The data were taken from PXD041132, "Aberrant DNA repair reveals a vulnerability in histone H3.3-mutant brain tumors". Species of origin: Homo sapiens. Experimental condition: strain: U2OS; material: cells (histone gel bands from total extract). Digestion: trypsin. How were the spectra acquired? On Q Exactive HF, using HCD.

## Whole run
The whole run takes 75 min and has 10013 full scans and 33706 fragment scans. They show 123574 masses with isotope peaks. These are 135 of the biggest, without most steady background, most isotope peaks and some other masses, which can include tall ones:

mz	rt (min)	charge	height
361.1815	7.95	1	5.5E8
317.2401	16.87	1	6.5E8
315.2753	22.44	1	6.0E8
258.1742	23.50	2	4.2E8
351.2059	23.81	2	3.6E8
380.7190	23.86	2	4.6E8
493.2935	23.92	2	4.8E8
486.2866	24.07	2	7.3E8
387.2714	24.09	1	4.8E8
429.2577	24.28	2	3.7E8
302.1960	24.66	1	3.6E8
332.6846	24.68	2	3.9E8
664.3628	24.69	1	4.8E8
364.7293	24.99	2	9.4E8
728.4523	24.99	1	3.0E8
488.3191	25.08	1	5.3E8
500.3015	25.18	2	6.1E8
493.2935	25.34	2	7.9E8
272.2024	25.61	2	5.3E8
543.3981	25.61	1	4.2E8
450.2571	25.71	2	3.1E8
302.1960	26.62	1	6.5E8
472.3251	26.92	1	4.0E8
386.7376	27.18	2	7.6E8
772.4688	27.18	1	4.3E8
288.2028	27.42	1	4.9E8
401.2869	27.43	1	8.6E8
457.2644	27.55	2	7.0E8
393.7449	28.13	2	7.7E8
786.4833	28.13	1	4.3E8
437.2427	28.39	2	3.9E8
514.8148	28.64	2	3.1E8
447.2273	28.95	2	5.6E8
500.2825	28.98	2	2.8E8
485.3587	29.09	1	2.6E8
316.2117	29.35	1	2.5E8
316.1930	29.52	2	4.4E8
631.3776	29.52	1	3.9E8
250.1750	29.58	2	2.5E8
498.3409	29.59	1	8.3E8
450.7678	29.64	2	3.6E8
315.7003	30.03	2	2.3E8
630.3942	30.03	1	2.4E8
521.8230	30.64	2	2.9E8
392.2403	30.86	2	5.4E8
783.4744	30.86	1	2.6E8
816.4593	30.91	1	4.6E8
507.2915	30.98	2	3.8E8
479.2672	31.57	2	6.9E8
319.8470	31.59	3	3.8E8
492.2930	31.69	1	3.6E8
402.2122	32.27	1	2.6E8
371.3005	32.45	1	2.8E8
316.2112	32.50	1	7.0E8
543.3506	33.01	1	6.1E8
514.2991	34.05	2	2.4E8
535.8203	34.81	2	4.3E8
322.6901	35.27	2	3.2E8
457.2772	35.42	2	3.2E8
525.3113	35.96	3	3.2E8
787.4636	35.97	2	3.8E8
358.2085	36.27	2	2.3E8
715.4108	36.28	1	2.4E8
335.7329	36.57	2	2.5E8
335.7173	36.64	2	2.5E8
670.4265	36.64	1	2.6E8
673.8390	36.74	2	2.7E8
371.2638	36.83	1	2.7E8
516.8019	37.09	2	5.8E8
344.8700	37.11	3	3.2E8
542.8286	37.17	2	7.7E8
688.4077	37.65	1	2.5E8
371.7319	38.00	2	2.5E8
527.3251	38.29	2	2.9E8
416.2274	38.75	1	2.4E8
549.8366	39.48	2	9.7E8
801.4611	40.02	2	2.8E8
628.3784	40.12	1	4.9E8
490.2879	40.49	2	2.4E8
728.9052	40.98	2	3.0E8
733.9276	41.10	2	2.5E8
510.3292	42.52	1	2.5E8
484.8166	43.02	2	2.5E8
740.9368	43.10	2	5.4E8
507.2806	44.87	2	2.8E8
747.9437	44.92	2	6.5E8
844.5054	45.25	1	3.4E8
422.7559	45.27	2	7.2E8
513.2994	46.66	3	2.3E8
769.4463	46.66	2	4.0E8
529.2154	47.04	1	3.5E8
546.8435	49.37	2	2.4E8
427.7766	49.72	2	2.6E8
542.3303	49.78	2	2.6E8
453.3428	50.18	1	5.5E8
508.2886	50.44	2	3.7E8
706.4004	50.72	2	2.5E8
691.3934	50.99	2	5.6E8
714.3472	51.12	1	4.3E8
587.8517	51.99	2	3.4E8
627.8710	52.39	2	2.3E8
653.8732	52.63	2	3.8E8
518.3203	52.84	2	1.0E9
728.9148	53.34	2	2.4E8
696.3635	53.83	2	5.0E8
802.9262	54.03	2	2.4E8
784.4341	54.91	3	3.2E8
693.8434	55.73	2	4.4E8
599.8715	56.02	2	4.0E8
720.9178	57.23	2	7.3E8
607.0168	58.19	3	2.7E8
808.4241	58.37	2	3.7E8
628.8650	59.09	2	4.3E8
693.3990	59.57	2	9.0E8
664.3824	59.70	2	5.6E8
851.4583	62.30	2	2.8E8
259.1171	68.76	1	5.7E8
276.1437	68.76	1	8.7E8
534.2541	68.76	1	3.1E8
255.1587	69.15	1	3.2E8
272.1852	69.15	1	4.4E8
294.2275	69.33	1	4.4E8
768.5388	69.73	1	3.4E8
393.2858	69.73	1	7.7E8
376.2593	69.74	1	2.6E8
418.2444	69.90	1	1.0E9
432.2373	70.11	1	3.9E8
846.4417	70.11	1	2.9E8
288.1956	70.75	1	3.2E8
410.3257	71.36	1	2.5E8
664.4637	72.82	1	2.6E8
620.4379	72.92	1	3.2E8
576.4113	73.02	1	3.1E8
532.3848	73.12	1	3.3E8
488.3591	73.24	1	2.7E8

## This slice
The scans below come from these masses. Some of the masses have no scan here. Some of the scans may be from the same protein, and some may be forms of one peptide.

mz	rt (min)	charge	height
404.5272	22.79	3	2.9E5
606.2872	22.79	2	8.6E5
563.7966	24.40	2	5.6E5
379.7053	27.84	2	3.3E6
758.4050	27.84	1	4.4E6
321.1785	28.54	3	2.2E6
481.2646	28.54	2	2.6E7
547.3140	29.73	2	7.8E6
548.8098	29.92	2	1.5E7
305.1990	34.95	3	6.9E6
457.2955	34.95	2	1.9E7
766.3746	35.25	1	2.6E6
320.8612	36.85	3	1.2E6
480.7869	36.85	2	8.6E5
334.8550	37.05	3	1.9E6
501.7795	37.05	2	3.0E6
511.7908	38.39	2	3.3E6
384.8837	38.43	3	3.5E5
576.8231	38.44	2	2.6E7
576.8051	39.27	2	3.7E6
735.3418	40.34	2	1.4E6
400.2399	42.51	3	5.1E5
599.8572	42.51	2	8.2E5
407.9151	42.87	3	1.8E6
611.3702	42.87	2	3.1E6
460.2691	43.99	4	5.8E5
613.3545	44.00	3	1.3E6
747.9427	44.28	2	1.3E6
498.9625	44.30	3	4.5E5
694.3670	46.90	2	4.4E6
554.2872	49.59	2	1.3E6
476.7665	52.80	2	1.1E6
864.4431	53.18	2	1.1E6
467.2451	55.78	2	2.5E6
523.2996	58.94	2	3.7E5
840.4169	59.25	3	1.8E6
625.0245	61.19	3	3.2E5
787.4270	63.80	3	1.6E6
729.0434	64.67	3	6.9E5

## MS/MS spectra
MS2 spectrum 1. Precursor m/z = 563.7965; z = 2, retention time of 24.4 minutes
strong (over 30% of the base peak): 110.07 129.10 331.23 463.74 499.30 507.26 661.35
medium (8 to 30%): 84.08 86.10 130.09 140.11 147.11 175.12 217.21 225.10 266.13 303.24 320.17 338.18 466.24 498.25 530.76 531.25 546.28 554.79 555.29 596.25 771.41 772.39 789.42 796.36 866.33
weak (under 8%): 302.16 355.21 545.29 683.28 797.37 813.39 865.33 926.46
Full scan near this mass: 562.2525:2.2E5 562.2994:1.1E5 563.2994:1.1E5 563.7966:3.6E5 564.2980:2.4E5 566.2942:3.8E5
Assigned peaks: y1 +K (147.11); y2 +K[Propionyl] (331.23); y5 +SQD (661.35); y6 +Q (789.42); y7 +H (926.46); y7++ (463.74); y8++ +S (507.26); b3 +ISH (338.18); b4 +Q (466.24); b7 +SQD (796.36); y1-H2O (129.10); y1-NH3 (130.09); y6-H2O (771.41); y6-NH3 (772.39); y8-H2O++ (498.25); b3-H2O (320.17); p-H2O++ (554.79); p-NH3++ (555.29); int(SH) (225.10); int(HQ) (266.13); imm(K-NH3) (84.08); imm(L/I) (86.10); imm(H) (110.07)
Plausible peptides: {"ISHQSQDK[Propionyl]K": "90%"}

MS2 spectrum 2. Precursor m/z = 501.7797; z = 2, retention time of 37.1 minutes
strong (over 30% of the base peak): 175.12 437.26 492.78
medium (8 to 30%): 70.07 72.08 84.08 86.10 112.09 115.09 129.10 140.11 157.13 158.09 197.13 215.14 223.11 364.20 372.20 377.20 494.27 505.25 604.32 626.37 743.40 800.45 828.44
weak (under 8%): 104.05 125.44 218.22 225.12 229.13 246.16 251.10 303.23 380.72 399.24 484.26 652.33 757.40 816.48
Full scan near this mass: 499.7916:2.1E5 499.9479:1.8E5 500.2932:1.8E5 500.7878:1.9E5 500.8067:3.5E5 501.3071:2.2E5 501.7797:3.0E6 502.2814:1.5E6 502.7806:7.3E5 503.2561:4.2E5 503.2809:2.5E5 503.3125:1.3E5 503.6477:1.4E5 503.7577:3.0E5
Assigned peaks: y1 +R (175.12); y2 +A (246.16); y3 +M (377.20); y4 +Q (505.25); y5 +V (604.32); y6++ +R (380.72); y7++ +L (437.26); b3 +ELR (399.24); b5 +VQ (626.37); b6 +M (757.40); b7 +A (828.44); y1-NH3 (158.09); y2-NH3 (229.13); y6-NH3 (743.40); y6-NH3++ (372.20); b2-H2O (225.12); a2 (215.14); a7 (800.45); p-H2O++ (492.78); imm(V) (72.08); imm(L/I) (86.10); imm(M) (104.05); imm(R-NH3) (112.09)
Plausible peptides: {"ELRVQMAR": "99%"}

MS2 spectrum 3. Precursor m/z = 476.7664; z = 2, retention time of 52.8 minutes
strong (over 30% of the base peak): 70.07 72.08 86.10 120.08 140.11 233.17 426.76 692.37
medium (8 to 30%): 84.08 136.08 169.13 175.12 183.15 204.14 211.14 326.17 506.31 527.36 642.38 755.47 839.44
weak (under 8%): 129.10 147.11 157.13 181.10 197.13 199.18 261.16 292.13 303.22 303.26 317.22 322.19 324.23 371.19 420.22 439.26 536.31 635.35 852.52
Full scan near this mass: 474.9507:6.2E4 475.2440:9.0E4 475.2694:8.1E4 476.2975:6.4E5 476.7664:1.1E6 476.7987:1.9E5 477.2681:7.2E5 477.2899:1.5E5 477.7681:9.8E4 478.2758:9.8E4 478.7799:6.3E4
Assigned peaks: y1 +R (175.12); y2 +F (322.19); y3 +K[Propionyl] (506.31); y4 +E (635.35); y5 +G (692.37); y6 +F (839.44); y6++ (420.22); b2 +LF (261.16); a2 (233.17); int(GEK[Propionyl]) (371.19); imm(L/I) (86.10); imm(F) (120.08)
Plausible peptides: {"LFGEK[Propionyl]FR": "90%"}

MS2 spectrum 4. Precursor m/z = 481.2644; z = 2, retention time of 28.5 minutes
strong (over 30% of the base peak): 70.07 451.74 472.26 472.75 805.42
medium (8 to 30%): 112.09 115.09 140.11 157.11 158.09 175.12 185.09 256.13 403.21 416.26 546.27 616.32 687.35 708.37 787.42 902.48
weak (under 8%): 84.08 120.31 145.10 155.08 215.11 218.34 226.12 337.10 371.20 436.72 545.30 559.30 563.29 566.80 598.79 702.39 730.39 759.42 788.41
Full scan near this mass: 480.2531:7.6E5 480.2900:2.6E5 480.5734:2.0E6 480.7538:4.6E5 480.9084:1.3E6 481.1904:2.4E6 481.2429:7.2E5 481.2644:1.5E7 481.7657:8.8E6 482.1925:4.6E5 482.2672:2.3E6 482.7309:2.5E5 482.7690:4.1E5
Assigned peaks: y1 +R (175.12); y3 +K[Propionyl]G (416.26); y4 +E (545.30); y5 +Y (708.37); y6 +P (805.42); y6++ (403.21); b4 (546.27); b5 +K[Propionyl] (730.39); y1-H2O (157.11); y1-NH3 (158.09); y2-NH3 (215.11); a5 (702.39); p-H2O++ (472.26); p-NH3++ (472.75); imm(P) (70.07); imm(R-NH3) (112.09)
Plausible peptides: {"RPYEK[Propionyl]GR": "90%"}

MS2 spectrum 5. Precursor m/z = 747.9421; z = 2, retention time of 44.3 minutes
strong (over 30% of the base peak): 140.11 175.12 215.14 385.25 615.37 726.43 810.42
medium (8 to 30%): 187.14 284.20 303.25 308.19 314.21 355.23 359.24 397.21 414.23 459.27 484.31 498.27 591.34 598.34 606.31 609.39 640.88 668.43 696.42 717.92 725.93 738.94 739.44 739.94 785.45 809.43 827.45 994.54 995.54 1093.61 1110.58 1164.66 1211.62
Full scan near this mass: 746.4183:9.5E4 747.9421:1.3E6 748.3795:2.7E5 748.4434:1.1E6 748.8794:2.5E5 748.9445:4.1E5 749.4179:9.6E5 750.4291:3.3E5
Assigned peaks: y1 +R (175.12); y5 (615.37); y7 +PD (827.45); y7++ (414.23); y10++ +AVK[Propionyl] (591.34); y11++ +V (640.88); b2 +TL (215.14); b3 +V (314.21); b4 +A (385.25); b5 +V (484.31); b6 +K[Propionyl] (668.43); b11 (1164.66); y5-NH3 (598.34); y7-H2O (809.43); y7-NH3 (810.42); y8-NH3 (994.54); y9-NH3 (1093.61); a2 (187.14); p-H2O++ (738.94); p-NH3++ (739.44); int(VK[Propionyl]) (284.20); int(AVK[Propionyl]) (355.23); int(K[Propionyl]PD) (397.21); y8-NH3 M+1 (995.54)
Plausible peptides: {"TLVAVK[Propionyl]PDGVQRR": "90%"}

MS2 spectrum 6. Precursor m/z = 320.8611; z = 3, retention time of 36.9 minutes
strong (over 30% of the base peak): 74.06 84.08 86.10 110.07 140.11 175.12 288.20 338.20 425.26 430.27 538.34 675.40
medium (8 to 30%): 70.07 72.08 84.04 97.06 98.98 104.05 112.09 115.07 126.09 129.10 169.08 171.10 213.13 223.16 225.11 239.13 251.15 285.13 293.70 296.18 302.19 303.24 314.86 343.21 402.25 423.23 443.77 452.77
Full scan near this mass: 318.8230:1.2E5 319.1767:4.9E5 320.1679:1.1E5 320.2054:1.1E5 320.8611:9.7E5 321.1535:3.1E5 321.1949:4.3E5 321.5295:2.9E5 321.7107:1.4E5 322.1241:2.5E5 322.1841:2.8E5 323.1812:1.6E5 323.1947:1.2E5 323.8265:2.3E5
Assigned peaks: y1 +R (175.12); y2 +L (288.20); y3 +H (425.26); y3++ (213.13); y4 +L (538.34); y5 +H (675.40); y5++ (338.20); y6++ +K[Propionyl] (430.27); b3 +TK[Propionyl]H (423.23); a1 (74.06); p-H2O+++ (314.86); int(HL-CO) (223.16); int(HL) (251.15); imm(L/I) (86.10); imm(H) (110.07); imm(R-NH3) (112.09)
Plausible peptides: {"TK[Propionyl]HLHLR": "90%"}

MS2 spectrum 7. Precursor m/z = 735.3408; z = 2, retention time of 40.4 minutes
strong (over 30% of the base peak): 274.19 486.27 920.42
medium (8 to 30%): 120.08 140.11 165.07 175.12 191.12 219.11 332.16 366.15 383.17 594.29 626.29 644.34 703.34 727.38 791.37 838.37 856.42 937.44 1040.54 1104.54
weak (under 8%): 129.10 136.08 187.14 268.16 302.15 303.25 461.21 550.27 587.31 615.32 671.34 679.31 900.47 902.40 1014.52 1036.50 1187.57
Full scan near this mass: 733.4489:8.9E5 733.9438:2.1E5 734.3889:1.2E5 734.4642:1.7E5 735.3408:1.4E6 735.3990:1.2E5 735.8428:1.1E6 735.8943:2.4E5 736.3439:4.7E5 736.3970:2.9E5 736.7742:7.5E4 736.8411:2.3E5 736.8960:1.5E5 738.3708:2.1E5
Assigned peaks: y1 +R (175.12); y2 +V (274.19); y4 +PD (486.27); y5 +T (587.31); y6 +G (644.34); y7 +M[Oxidation] (791.37); y8 +E (920.42); y10++ +MK[Lactyl] (626.29); b2 +FA (219.11); b4 +MK[Lactyl] (550.27); b5 +E (679.31); y7-CH4SO (727.38); y8-CH4SO (856.42); y8-H2O (902.40); y10-CH4SO (1187.57); y10-CH4SO++ (594.29); a2 (191.12); p-CH4SO++ (703.34); int(MK[Lactyl]) (332.16); int(MK[Lactyl]E) (461.21); imm(F) (120.08)
Plausible peptides: {"FAMK[Lactyl]EM[Oxidation]GTPDVR": "75%"}

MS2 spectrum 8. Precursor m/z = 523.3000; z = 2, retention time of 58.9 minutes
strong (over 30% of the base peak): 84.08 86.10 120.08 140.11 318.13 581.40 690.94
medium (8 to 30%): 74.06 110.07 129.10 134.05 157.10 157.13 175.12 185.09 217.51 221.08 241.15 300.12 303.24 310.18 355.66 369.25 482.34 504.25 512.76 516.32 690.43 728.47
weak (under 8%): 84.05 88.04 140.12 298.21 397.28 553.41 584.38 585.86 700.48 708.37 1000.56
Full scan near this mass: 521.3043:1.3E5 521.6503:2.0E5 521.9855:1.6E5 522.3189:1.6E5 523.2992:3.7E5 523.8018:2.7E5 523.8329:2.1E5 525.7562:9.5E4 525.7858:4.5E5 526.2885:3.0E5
Assigned peaks: y1 +D (134.05); y2 +S (221.08); y3 +P (318.13); b2 +K[Propionyl]K[Propionyl] (369.25); b3 +L (482.34); b4 +V (581.40); b5 +F (728.47); y3-H2O (300.12); a1 (157.13); a4 (553.41); int(PS-CO) (157.10); int(PS) (185.09); int(K[Propionyl]L) (298.21); int(K[Propionyl]LV) (397.28); imm(L/I) (86.10); imm(D) (88.04); imm(F) (120.08)
Plausible peptides: {"K[Propionyl]K[Propionyl]LVFPSD": "80%", "[Propionyl]-KK[Propionyl]LVFPSD": "10%"}

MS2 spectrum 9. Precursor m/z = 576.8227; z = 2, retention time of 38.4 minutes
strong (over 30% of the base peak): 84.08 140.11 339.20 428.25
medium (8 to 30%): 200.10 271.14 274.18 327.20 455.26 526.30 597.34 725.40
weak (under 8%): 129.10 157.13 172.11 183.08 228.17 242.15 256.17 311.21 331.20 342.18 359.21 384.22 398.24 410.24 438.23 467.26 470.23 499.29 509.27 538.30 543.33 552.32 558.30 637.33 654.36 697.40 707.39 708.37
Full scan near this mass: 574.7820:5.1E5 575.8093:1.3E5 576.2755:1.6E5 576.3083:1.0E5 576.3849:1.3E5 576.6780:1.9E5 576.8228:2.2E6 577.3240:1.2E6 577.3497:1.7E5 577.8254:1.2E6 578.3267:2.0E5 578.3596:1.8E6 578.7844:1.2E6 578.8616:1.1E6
Assigned peaks: y2 +K[Propionyl]A (274.18); y3 +G (331.20); y4 +P (428.25); y5 +A (499.29); b2 +AQ (200.10); b3 +A (271.14); b4 +A (342.18); b5 +K[Propionyl] (526.30); b6 +A (597.34); b7 +G (654.36); b8 +A (725.40); y2-H2O (256.17); y4-H2O (410.24); b2-NH3 (183.08); b5-NH3 (509.27); b7-NH3 (637.33); b8-H2O (707.39); b8-NH3 (708.37); a2 (172.11); a8 (697.40); int(GK[Propionyl]) (242.15); int(AAK[Propionyl]) (327.20); int(PGK[Propionyl]) (339.20); int(AK[Propionyl]AG) (384.22); int(AAK[Propionyl]A) (398.24); int(QAAK[Propionyl]) (455.26)
Plausible peptides: {"AQAAK[Propionyl]AGAPGK[Propionyl]A": "90%"}

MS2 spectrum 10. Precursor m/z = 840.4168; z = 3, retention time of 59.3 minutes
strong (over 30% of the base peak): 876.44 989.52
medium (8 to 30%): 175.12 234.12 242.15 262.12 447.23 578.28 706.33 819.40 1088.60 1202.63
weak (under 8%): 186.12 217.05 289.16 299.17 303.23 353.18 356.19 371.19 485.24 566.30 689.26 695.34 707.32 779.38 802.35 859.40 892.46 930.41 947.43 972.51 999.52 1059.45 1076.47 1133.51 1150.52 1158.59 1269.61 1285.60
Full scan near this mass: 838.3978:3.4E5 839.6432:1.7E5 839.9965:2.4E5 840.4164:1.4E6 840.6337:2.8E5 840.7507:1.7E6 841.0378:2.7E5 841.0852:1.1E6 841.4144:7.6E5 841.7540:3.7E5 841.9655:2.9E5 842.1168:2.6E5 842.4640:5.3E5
Assigned peaks: y1 +R (175.12); y2 +N (289.16); y4 +GT (447.23); y5 +M (578.28); y6 +Q (706.33); y8 +GL (876.44); y9 +I (989.52); y10 +V (1088.60); y11 +N (1202.63); b2 +NF (262.12); b8 (947.43); b9 +E (1076.47); y8-NH3 (859.40); b7-NH3 (802.35); b9-NH3 (1059.45); b12-H2O++ (707.32); a2 (234.12); int(QL) (242.15); int(K[Propionyl]N) (299.17); int(LQE-H2O) (353.18); int(NQL) (356.19); int(LQE) (371.19); int(EGK[Propionyl]N) (485.24)
Plausible peptides: {"NFSDNQLQEGK[Propionyl]NVIGLQMGTNR": "90%"}

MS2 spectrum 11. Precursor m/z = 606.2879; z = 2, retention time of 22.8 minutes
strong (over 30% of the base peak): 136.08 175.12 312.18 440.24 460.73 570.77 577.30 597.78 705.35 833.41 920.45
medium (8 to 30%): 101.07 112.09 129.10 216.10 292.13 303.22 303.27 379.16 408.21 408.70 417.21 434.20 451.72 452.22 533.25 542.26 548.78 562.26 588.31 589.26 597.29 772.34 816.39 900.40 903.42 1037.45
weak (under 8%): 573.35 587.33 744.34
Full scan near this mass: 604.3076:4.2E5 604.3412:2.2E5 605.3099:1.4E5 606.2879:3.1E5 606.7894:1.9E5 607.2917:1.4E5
Assigned peaks: y1 +R (175.12); y2 +H (312.18); y3 +Q (440.24); y4 +H (577.30); y5 +Q (705.35); y6 +Q (833.41); y7 +S (920.45); y7++ (460.73); y8++ +Y (542.26); y9++ +G (570.77); b3 +AGY (292.13); b4 +S (379.16); b7 +QQH (772.34); b8 +Q (900.40); b9 +H (1037.45); y6-NH3 (816.39); y6-NH3++ (408.70); y7-NH3 (903.42); y7-H2O++ (451.72); y7-NH3++ (452.22); y9-NH3++ (562.26); a2 (101.07); a7 (744.34); p-H2O++ (597.29); p-NH3++ (597.78); int(SQ) (216.10); imm(R-NH3) (112.09); imm(Y) (136.08)
Plausible peptides: {"AGYSQQHQHR": "99%"}

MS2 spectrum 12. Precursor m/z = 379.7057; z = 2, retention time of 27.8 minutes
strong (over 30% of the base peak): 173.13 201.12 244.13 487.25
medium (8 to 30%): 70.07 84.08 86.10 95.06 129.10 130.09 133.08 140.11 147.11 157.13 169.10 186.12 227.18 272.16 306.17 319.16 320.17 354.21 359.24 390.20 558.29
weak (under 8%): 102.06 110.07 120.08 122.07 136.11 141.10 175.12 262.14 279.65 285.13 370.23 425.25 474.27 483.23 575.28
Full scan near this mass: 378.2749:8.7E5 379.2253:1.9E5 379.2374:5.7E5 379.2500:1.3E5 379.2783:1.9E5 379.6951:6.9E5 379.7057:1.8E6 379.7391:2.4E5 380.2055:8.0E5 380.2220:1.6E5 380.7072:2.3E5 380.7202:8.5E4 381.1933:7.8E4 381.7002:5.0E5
Assigned peaks: y2 +KD (262.14); y3 +G (319.16); y4 +A (390.20); y5 +P (487.25); y5++ (244.13); y6 +A (558.29); y6++ (279.65); b2 +SL (201.12); b3 +A (272.16); a2 (173.13); int(AP-CO) (141.10); int(AP) (169.10); int(GK) (186.12); int(PAGK) (354.21); imm(P) (70.07); imm(K-NH3) (84.08); imm(L/I) (86.10)
Plausible peptides: {"SLAPAGKD": "95%"}

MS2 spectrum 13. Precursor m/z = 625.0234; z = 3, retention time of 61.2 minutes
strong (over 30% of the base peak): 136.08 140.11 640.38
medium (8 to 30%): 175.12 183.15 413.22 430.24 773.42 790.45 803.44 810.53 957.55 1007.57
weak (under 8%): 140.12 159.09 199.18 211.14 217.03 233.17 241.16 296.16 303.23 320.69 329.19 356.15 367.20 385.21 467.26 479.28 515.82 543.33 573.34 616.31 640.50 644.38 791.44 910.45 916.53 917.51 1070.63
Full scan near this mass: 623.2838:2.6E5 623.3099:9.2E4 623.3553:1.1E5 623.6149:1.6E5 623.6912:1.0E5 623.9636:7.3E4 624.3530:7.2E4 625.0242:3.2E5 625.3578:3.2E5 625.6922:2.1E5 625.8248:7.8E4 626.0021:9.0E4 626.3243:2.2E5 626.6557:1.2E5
Assigned peaks: y1 +R (175.12); y4 +PSA (430.24); y5 +L (543.33); y6 +P (640.38); y6++ (320.69); y7 +Y (803.44); y8 +L (916.53); b4 (573.34); b5 +A (644.38); b6 +E (773.42); b7 +K[Propionyl] (957.55); b7++ (479.28); b8 +L (1070.63); y4-NH3 (413.22); a2 (233.17); int(PL-CO) (183.15); int(PL) (211.14); int(K[Propionyl]AE-H2O) (367.20); int(K[Propionyl]AE) (385.21); imm(Y) (136.08)
Plausible peptides: {"FLQK[Propionyl]AEK[Propionyl]LYPLPSAR": "75%"}

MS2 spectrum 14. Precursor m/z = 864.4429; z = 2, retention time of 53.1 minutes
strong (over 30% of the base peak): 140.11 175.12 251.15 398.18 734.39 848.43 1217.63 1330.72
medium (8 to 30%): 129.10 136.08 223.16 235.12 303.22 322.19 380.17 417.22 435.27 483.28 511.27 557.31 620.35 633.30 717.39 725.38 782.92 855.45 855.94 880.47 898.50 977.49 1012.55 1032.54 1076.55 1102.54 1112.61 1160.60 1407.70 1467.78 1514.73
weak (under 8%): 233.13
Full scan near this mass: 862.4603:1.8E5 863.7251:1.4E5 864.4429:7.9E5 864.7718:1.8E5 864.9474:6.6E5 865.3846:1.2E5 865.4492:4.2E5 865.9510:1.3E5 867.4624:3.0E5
Assigned peaks: y1 +R (175.12); y3 +FL (435.27); y8 (848.43); y9 +K[Propionyl] (1032.54); y10 +Q (1160.60); y11 +G (1217.63); y12 +L (1330.72); y13 +H (1467.78); y13++ (734.39); y14++ +P (782.92); b3 +YPH (398.18); b4 +L (511.27); b7 +GQK[Propionyl] (880.47); y13-H2O++ (725.38); b3-H2O (380.17); a2 (233.13); a4 (483.28); p-H2O++ (855.45); p-NH3++ (855.94); int(HL-CO) (223.16); int(PH) (235.12); int(HL) (251.15); imm(Y) (136.08)
Plausible peptides: {"YPHLGQK[Propionyl]PGGSDFLR": "90%"}

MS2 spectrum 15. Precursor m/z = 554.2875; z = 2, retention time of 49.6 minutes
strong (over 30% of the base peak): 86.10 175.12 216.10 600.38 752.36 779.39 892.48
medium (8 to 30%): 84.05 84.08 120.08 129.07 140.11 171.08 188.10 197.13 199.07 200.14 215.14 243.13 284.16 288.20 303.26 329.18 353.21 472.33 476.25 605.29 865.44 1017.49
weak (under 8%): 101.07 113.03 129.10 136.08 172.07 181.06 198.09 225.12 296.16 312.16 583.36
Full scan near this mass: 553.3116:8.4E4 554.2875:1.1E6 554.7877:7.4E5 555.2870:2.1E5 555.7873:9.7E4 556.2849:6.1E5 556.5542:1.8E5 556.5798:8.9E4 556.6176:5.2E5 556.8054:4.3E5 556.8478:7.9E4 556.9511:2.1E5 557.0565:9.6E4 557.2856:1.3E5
Assigned peaks: y1 +R (175.12); y4 +ETA (476.25); y5 +E (605.29); y6 +F (752.36); y7 +I (865.44); b2 +EL (243.13); b2-H2O (225.12); a2 (215.14); imm(E-H2O) (84.05); imm(L/I) (86.10); imm(F) (120.08)
Plausible peptides: {"ELIFEETAR": "90%"}

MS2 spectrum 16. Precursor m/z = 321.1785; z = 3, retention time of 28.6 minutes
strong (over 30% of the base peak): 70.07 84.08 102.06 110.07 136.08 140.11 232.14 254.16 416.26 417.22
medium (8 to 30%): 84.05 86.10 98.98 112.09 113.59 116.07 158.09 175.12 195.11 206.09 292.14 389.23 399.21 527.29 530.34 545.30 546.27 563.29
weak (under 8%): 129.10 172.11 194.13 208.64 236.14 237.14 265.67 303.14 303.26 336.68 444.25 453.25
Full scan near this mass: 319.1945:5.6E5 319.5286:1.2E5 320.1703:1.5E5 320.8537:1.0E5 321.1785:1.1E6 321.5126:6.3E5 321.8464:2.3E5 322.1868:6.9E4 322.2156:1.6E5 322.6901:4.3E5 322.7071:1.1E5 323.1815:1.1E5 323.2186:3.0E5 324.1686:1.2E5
The same neutral mass as scan 4, at another charge and at about the same time. The peaks in common include scan 4's b4, y1, y3 and y4.
Assigned peaks: y1 +R (175.12); y2 +G (232.14); y3 +K[Propionyl] (416.26); y3++ (208.64); y4 +E (545.30); b2 +RP (254.16); b3 +Y (417.22); b4 +E (546.27); y1-NH3 (158.09); y4-H2O (527.29); b2-NH3 (237.14); b3-H2O (399.21); a3 (389.23); imm(P) (70.07); imm(E-H2O) (84.05); imm(E) (102.06); imm(R-NH3) (112.09); imm(Y) (136.08)
Plausible peptides: {"RPYEK[Propionyl]GR": "90%"}

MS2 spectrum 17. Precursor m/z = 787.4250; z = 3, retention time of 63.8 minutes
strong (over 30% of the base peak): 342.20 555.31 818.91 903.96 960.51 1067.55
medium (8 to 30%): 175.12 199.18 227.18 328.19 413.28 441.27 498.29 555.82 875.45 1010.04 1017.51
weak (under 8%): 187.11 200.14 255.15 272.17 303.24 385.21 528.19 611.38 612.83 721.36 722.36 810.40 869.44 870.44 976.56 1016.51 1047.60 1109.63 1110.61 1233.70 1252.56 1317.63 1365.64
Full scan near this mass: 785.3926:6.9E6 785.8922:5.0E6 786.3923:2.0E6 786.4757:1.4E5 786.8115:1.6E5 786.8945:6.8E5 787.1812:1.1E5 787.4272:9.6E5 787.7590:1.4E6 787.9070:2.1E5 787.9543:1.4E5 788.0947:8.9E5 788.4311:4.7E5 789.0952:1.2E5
Assigned peaks: y1 +R (175.12); y2 +P (272.17); y9 (1109.63); y10++ +D (612.83); y14++ (818.91); y15++ +L (875.45); y16++ +G (903.96); y17++ +I (960.51); y18++ +V (1010.04); y19++ +D (1067.55); b2 +IL (227.18); b3 +D (342.20); b4 +V (441.27); b6 +IG (611.38); y2-NH3 (255.15); y14-NH3++ (810.40); a2 (199.18); a4 (413.28); int(LDV) (328.19); int(DVIG) (385.21); int(PGEED) (528.19)
Plausible peptides: {"ILDVIGLPGEEDWPRDVALPR": "99%"}

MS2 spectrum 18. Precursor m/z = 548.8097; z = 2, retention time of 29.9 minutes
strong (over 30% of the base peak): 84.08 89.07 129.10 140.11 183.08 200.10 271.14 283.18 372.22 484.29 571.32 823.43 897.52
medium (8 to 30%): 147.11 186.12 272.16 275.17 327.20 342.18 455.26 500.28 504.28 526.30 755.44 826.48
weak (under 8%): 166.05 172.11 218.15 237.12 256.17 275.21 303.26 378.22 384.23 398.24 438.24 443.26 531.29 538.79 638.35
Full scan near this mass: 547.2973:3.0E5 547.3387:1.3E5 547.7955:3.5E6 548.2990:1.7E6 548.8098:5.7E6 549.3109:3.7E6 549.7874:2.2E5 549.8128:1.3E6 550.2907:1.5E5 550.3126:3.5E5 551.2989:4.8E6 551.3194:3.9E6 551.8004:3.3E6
Against scan 9, the neutral mass is about 56.03 Da lighter. Recurring here: that scan's b2, b3, b4 and b5. Shifted by that mass: scan 9's y2 to 218.15, y3 to 275.17, y4 to 372.22, y5 to 443.26.
Assigned peaks: y2 +KA (218.15); y3 +G (275.17); y4 +P (372.22); y5 +A (443.26); y6 +G (500.28); y7 +A (571.32); y8 +K[Propionyl] (755.44); y8++ (378.22); y9 +A (826.48); y10 +A (897.52); b2 +AQ (200.10); b3 +A (271.14); b4 +A (342.18); b5 +K[Propionyl] (526.30); b11++ (504.28); b2-NH3 (183.08); a2 (172.11); int(GK) (186.12); int(AK[Propionyl]) (256.17); int(PGK) (283.18); int(AAK[Propionyl]) (327.20); int(AK[Propionyl]AG) (384.23); int(AAK[Propionyl]A) (398.24); int(QAAK[Propionyl]) (455.26); imm(K-NH3) (84.08)
Plausible peptides: {"AQAAK[Propionyl]AGAPGKA": "90%"}

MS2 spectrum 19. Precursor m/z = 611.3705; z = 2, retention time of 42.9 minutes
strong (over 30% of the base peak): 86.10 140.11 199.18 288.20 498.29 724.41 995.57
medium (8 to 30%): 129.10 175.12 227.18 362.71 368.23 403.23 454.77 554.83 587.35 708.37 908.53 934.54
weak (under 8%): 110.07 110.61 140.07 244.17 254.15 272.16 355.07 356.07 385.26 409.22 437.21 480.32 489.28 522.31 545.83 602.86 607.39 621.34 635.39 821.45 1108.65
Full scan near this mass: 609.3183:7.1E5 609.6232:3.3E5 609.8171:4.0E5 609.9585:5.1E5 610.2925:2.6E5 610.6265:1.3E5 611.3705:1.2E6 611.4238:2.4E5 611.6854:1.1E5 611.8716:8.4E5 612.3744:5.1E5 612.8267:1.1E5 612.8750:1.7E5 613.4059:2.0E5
Assigned peaks: y1 +R (175.12); y2 +L (288.20); y3 +D (403.23); y4 +K[Propionyl] (587.35); y5 +H (724.41); y5++ (362.71); y6 +K[Propionyl] (908.53); y6++ (454.77); y7 +S (995.57); y7++ (498.29); y8 +I (1108.65); y8++ (554.83); b2 +II (227.18); b5 +SK[Propionyl]H (635.39); b7 +K[Propionyl]D (934.54); y7-H2O++ (489.28); y8-H2O++ (545.83); b4-H2O (480.32); a2 (199.18); a5 (607.39); p-NH3++ (602.86); int(SK[Propionyl]-CO) (244.17); int(SK[Propionyl]-H2O) (254.15); int(SK[Propionyl]) (272.16); int(SK[Propionyl]H) (409.22); int(HK[Propionyl]D) (437.21); int(ISK[Propionyl]H) (522.31); int(K[Propionyl]HK[Propionyl]D) (621.34); imm(L/I) (86.10); imm(H) (110.07)
Plausible peptides: {"IISK[Propionyl]HK[Propionyl]DLR": "90%"}

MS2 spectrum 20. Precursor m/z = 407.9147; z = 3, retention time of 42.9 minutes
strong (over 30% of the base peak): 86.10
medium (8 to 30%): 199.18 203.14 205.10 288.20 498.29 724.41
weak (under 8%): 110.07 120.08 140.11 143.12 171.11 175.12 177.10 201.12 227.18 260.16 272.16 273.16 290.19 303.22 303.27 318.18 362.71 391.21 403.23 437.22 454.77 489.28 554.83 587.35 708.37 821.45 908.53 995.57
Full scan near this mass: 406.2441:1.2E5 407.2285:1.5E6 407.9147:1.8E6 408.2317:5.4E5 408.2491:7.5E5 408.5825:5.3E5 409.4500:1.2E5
Same neutral mass as scan 19, in a different charge state and at about the same time. The peaks in common include scan 19's y4, y5, y5++, y6, y6++, y7, y7++ and y8++.
Assigned peaks: y1 +R (175.12); y2 +L (288.20); y3 +D (403.23); y4 +K[Propionyl] (587.35); y5 +H (724.41); y5++ (362.71); y6 +K[Propionyl] (908.53); y6++ (454.77); y7 +S (995.57); y7++ (498.29); y8++ +I (554.83); b2 +II (227.18); y7-H2O++ (489.28); a2 (199.18); int(IS) (201.12); int(SK[Propionyl]) (272.16); int(HK[Propionyl]D) (437.22); imm(L/I) (86.10); imm(H) (110.07)
Plausible peptides: {"IISK[Propionyl]HK[Propionyl]DLR": "90%"}

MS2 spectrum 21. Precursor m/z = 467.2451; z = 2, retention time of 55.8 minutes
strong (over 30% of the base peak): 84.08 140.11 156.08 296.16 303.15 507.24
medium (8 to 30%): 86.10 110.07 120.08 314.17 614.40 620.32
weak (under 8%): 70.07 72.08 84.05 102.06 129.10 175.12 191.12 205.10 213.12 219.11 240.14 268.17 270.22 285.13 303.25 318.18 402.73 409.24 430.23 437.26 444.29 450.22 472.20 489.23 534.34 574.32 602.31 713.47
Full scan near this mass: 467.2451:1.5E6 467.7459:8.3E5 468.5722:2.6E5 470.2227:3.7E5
Assigned peaks: y1 +H (156.08); y2 +F (303.15); y3 +F (450.22); y4 +G (507.24); y5 +L (620.32); y6++ +K[Propionyl] (402.73); b2 +EK[Propionyl] (314.17); y2-H2O (285.13); y4-H2O (489.23); b2-H2O (296.16); b3-H2O (409.24); a1 (102.06); int(GF) (205.10); int(LGF) (318.18); imm(E-H2O) (84.05); imm(L/I) (86.10); imm(H) (110.07); imm(F) (120.08)
Plausible peptides: {"EK[Propionyl]LGFFH": "90%"}

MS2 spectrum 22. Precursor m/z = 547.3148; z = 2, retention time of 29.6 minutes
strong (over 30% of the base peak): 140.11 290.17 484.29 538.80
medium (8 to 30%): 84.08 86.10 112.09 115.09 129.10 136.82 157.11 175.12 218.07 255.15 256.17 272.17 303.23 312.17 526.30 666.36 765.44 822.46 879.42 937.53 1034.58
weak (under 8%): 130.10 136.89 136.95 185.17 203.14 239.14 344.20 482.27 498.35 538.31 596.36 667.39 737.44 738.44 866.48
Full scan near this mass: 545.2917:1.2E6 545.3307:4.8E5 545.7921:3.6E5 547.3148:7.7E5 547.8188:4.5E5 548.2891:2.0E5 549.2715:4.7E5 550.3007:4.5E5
Assigned peaks: y1 +R (175.12); y2 +P (272.17); y6 (596.36); y7 +A (667.39); y8 +A (738.44); y9 +Q (866.48); y10 +A (937.53); b7 (666.36); b8 +V (765.44); b9 +G (822.46); y1-H2O (157.11); y2-NH3 (255.15); y3-NH3 (312.17); y5-NH3 (482.27); a8 (737.44); p-H2O++ (538.31); p-NH3++ (538.80); imm(R-NH3) (112.09)
Plausible peptides: {"RAQAAPAVGPR": "99%"}

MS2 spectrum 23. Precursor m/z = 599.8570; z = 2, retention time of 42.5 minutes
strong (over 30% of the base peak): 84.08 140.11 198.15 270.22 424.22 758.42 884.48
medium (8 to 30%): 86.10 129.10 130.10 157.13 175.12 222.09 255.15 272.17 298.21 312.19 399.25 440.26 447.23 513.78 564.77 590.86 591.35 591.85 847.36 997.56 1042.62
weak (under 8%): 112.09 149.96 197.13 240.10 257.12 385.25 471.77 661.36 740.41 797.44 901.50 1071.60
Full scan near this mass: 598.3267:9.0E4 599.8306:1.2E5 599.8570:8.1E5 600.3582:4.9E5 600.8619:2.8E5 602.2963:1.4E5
Assigned peaks: y1 +R (175.12); y2 +P (272.17); y4 +PA (440.26); y8 (901.50); b2 +K[Propionyl]L (298.21); b3 +S (385.25); y2-NH3 (255.15); y7-NH3 (797.44); y8-NH3 (884.48); y9-NH3 (997.56); a1 (157.13); a2 (270.22); p-H2O++ (590.86); imm(L/I) (86.10); imm(R-NH3) (112.09)
Plausible peptides: {"K[Propionyl]LSAFRPAPR": "85%"}

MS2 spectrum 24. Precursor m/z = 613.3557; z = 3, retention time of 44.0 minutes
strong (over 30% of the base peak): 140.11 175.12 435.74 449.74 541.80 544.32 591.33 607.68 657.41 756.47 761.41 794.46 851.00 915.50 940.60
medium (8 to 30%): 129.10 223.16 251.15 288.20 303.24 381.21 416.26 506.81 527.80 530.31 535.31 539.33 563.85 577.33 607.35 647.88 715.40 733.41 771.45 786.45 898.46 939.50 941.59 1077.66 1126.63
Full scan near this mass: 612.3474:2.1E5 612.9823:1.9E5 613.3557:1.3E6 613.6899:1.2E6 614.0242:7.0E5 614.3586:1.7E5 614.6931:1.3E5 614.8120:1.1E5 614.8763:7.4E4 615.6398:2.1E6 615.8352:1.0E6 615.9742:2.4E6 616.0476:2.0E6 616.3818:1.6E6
Assigned peaks: y1 +R (175.12); y2 +L (288.20); y3 +Q (416.26); y4 +Q (544.32); y5 +L (657.41); y6 +V (756.47); y7 +K[Propionyl] (940.60); y8 +H (1077.66); y8++ (539.33); y12++ (794.46); y13++ +L (851.00); b2 +HL (251.15); b4 +RQ (535.31); b6 +PE (761.41); b6++ (381.21); b7 +H (898.46); b7++ (449.74); b8++ +K[Propionyl] (541.80); b9++ +V (591.33); b10++ +L (647.88); a2 (223.16); a6 (733.41); p-H2O+++ (607.35); p-NH3+++ (607.68)
Plausible peptides: {"HLRQPEHK[Propionyl]VLQQLR": "90%"}

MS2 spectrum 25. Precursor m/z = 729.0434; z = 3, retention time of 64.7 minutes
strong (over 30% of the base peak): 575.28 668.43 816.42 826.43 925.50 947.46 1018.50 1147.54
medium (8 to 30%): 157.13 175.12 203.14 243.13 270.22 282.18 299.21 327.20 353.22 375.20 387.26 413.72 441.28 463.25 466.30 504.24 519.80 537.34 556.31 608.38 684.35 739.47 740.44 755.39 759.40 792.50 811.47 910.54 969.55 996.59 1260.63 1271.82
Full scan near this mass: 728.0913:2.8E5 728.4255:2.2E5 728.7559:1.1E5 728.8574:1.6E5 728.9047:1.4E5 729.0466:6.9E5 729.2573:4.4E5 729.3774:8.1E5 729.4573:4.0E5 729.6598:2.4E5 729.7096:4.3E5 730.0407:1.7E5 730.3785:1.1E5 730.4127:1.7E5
Assigned peaks: y1 +R (175.12); y3 +AE (375.20); y4 +E (504.24); y5 +A (575.28); y6 +K[Propionyl] (759.40); y7 +G (816.42); y8 +M (947.46); y9 +A (1018.50); y10 +E (1147.54); y11 +I (1260.63); b6 (684.35); b7 +A (755.39); b8 +A (826.43); b8++ (413.72); b9 +V (925.50); b9++ (463.25); b10++ +I (519.80); a1 (157.13); a2 (270.22); int(IE) (243.13)
Plausible peptides: {"[Propionyl]-KIGEAEAAVIEAMGK[Propionyl]AEAER": "50%", "K[Propionyl]IGEAEAAVIEAMGK[Propionyl]AEAER": "20%"}

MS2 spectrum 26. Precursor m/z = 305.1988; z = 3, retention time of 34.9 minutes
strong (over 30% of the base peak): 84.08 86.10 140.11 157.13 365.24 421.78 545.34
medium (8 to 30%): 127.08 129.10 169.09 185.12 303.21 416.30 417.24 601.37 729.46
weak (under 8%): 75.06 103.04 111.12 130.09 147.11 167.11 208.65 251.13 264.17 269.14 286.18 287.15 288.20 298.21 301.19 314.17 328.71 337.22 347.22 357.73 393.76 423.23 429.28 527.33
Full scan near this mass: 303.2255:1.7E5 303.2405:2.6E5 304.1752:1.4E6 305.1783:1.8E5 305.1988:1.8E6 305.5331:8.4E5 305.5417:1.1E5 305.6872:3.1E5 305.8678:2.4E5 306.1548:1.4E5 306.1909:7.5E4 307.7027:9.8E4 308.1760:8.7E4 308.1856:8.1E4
Assigned peaks: y1 +K (147.11); y2 +R (303.21); y3 +I (416.30); y3++ (208.65); y4 +E (545.34); y5 +K[Propionyl] (729.46); y5++ (365.24); y6++ +L (421.78); y1-H2O (129.10); y1-NH3 (130.09); y4-H2O (527.33); y4-H2O++ (264.17); a2 (157.13); int(K[Propionyl]E-CO) (286.18); int(LK[Propionyl]) (298.21); int(K[Propionyl]E) (314.17); imm(K-NH3) (84.08); imm(L/I) (86.10)
Plausible peptides: {"ALK[Propionyl]EIRK": "90%"}

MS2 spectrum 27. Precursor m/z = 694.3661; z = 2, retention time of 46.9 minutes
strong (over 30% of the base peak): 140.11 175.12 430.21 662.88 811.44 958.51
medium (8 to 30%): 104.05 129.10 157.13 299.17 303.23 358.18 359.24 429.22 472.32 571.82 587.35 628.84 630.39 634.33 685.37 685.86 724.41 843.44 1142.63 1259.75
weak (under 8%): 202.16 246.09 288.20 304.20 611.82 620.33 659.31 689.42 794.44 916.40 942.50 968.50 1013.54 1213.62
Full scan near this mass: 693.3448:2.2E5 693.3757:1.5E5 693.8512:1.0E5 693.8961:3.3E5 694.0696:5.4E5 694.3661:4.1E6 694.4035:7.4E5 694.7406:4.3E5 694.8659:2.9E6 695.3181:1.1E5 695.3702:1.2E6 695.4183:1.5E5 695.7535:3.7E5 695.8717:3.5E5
Assigned peaks: y1 +R (175.12); y2 +K[Propionyl] (359.24); y3 +L (472.32); y4 +D (587.35); y5 +H (724.41); y6 +S (811.44); y7 +F (958.51); y8 +K[Propionyl] (1142.63); y8++ (571.82); y9++ +N (628.84); b2 +MN (246.09); b3 +K[Propionyl] (430.21); b7 (916.40); y9-NH3++ (620.33); int(NK[Propionyl]) (299.17); imm(M) (104.05)
Plausible peptides: {"MNK[Propionyl]FSHDLK[Propionyl]R": "90%"}

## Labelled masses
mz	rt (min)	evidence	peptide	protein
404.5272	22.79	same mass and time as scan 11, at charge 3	AGYSQQHQHR	DNAJB14
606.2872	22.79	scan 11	AGYSQQHQHR	DNAJB14
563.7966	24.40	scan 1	ISHQSQDK[Propionyl]K	PHPT1
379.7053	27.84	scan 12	SLAPAGKD	PYCR1
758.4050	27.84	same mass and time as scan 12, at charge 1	SLAPAGKD	PYCR1
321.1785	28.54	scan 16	RPYEK[Propionyl]GR	DNAJA1
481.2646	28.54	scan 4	RPYEK[Propionyl]GR	DNAJA1
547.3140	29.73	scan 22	RAQAAPAVGPR	NSMCE3
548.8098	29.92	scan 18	AQAAK[Propionyl]AGAPGKA	PFDN6
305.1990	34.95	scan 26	ALK[Propionyl]EIRK	RPL31
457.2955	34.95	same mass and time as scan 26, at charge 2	ALK[Propionyl]EIRK	RPL31
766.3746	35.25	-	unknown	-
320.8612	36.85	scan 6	TK[Propionyl]HLHLR	LTA4H
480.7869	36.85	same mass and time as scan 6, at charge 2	TK[Propionyl]HLHLR	LTA4H
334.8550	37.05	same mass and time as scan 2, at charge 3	ELRVQMAR	SRSF2
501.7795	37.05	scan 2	ELRVQMAR	SRSF2
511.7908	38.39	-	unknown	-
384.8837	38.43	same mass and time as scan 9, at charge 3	AQAAK[Propionyl]AGAPGK[Propionyl]A	PFDN6
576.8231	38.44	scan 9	AQAAK[Propionyl]AGAPGK[Propionyl]A	PFDN6
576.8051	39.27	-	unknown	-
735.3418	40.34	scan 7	FAMK[Lactyl]EM[Oxidation]GTPDVR (uncertain)	RPL31, if the peptide is right
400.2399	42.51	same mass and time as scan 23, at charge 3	K[Propionyl]LSAFRPAPR	PYCR1
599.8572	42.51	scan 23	K[Propionyl]LSAFRPAPR	PYCR1
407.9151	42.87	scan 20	IISK[Propionyl]HK[Propionyl]DLR	CAPN1
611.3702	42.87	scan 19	IISK[Propionyl]HK[Propionyl]DLR	CAPN1
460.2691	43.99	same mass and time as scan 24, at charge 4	HLRQPEHK[Propionyl]VLQQLR	GSDMD
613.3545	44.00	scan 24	HLRQPEHK[Propionyl]VLQQLR	GSDMD
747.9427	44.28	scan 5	TLVAVK[Propionyl]PDGVQRR	NME4
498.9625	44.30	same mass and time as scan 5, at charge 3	TLVAVK[Propionyl]PDGVQRR	NME4
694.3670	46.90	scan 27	MNK[Propionyl]FSHDLK[Propionyl]R	MCM2
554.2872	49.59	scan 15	ELIFEETAR	-
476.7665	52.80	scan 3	LFGEK[Propionyl]FR	LTA4H
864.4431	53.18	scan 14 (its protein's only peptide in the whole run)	YPHLGQK[Propionyl]PGGSDFLR	ARPP19 (rests on one peptide)
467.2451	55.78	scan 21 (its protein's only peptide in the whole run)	EK[Propionyl]LGFFH	GMFB (rests on one peptide)
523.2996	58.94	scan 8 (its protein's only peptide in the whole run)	K[Propionyl]K[Propionyl]LVFPSD (site uncertain)	CASP8 (rests on one peptide)
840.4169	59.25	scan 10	NFSDNQLQEGK[Propionyl]NVIGLQMGTNR	TAGLN2
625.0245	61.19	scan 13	FLQK[Propionyl]AEK[Propionyl]LYPLPSAR (uncertain)	DNAJB14, if the peptide is right
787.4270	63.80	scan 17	ILDVIGLPGEEDWPRDVALPR	CDK6
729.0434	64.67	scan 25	[Propionyl]-KIGEAEAAVIEAMGK[Propionyl]AEAER (only a guess)	FLOT2, if the peptide is right

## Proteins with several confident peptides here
- Scans 3 and 6: 2 peptides of Leukotriene A-4 hydrolase (LTA4H, P09960). These scans cover residues 19-25 and 333-339 of its 611 residues.
- Scans 12 and 23: 2 peptides of Pyrroline-5-carboxylate reductase 1, mitochondrial (PYCR1, P32322). These scans cover residues 107-116 and 312-319 of its 319 residues.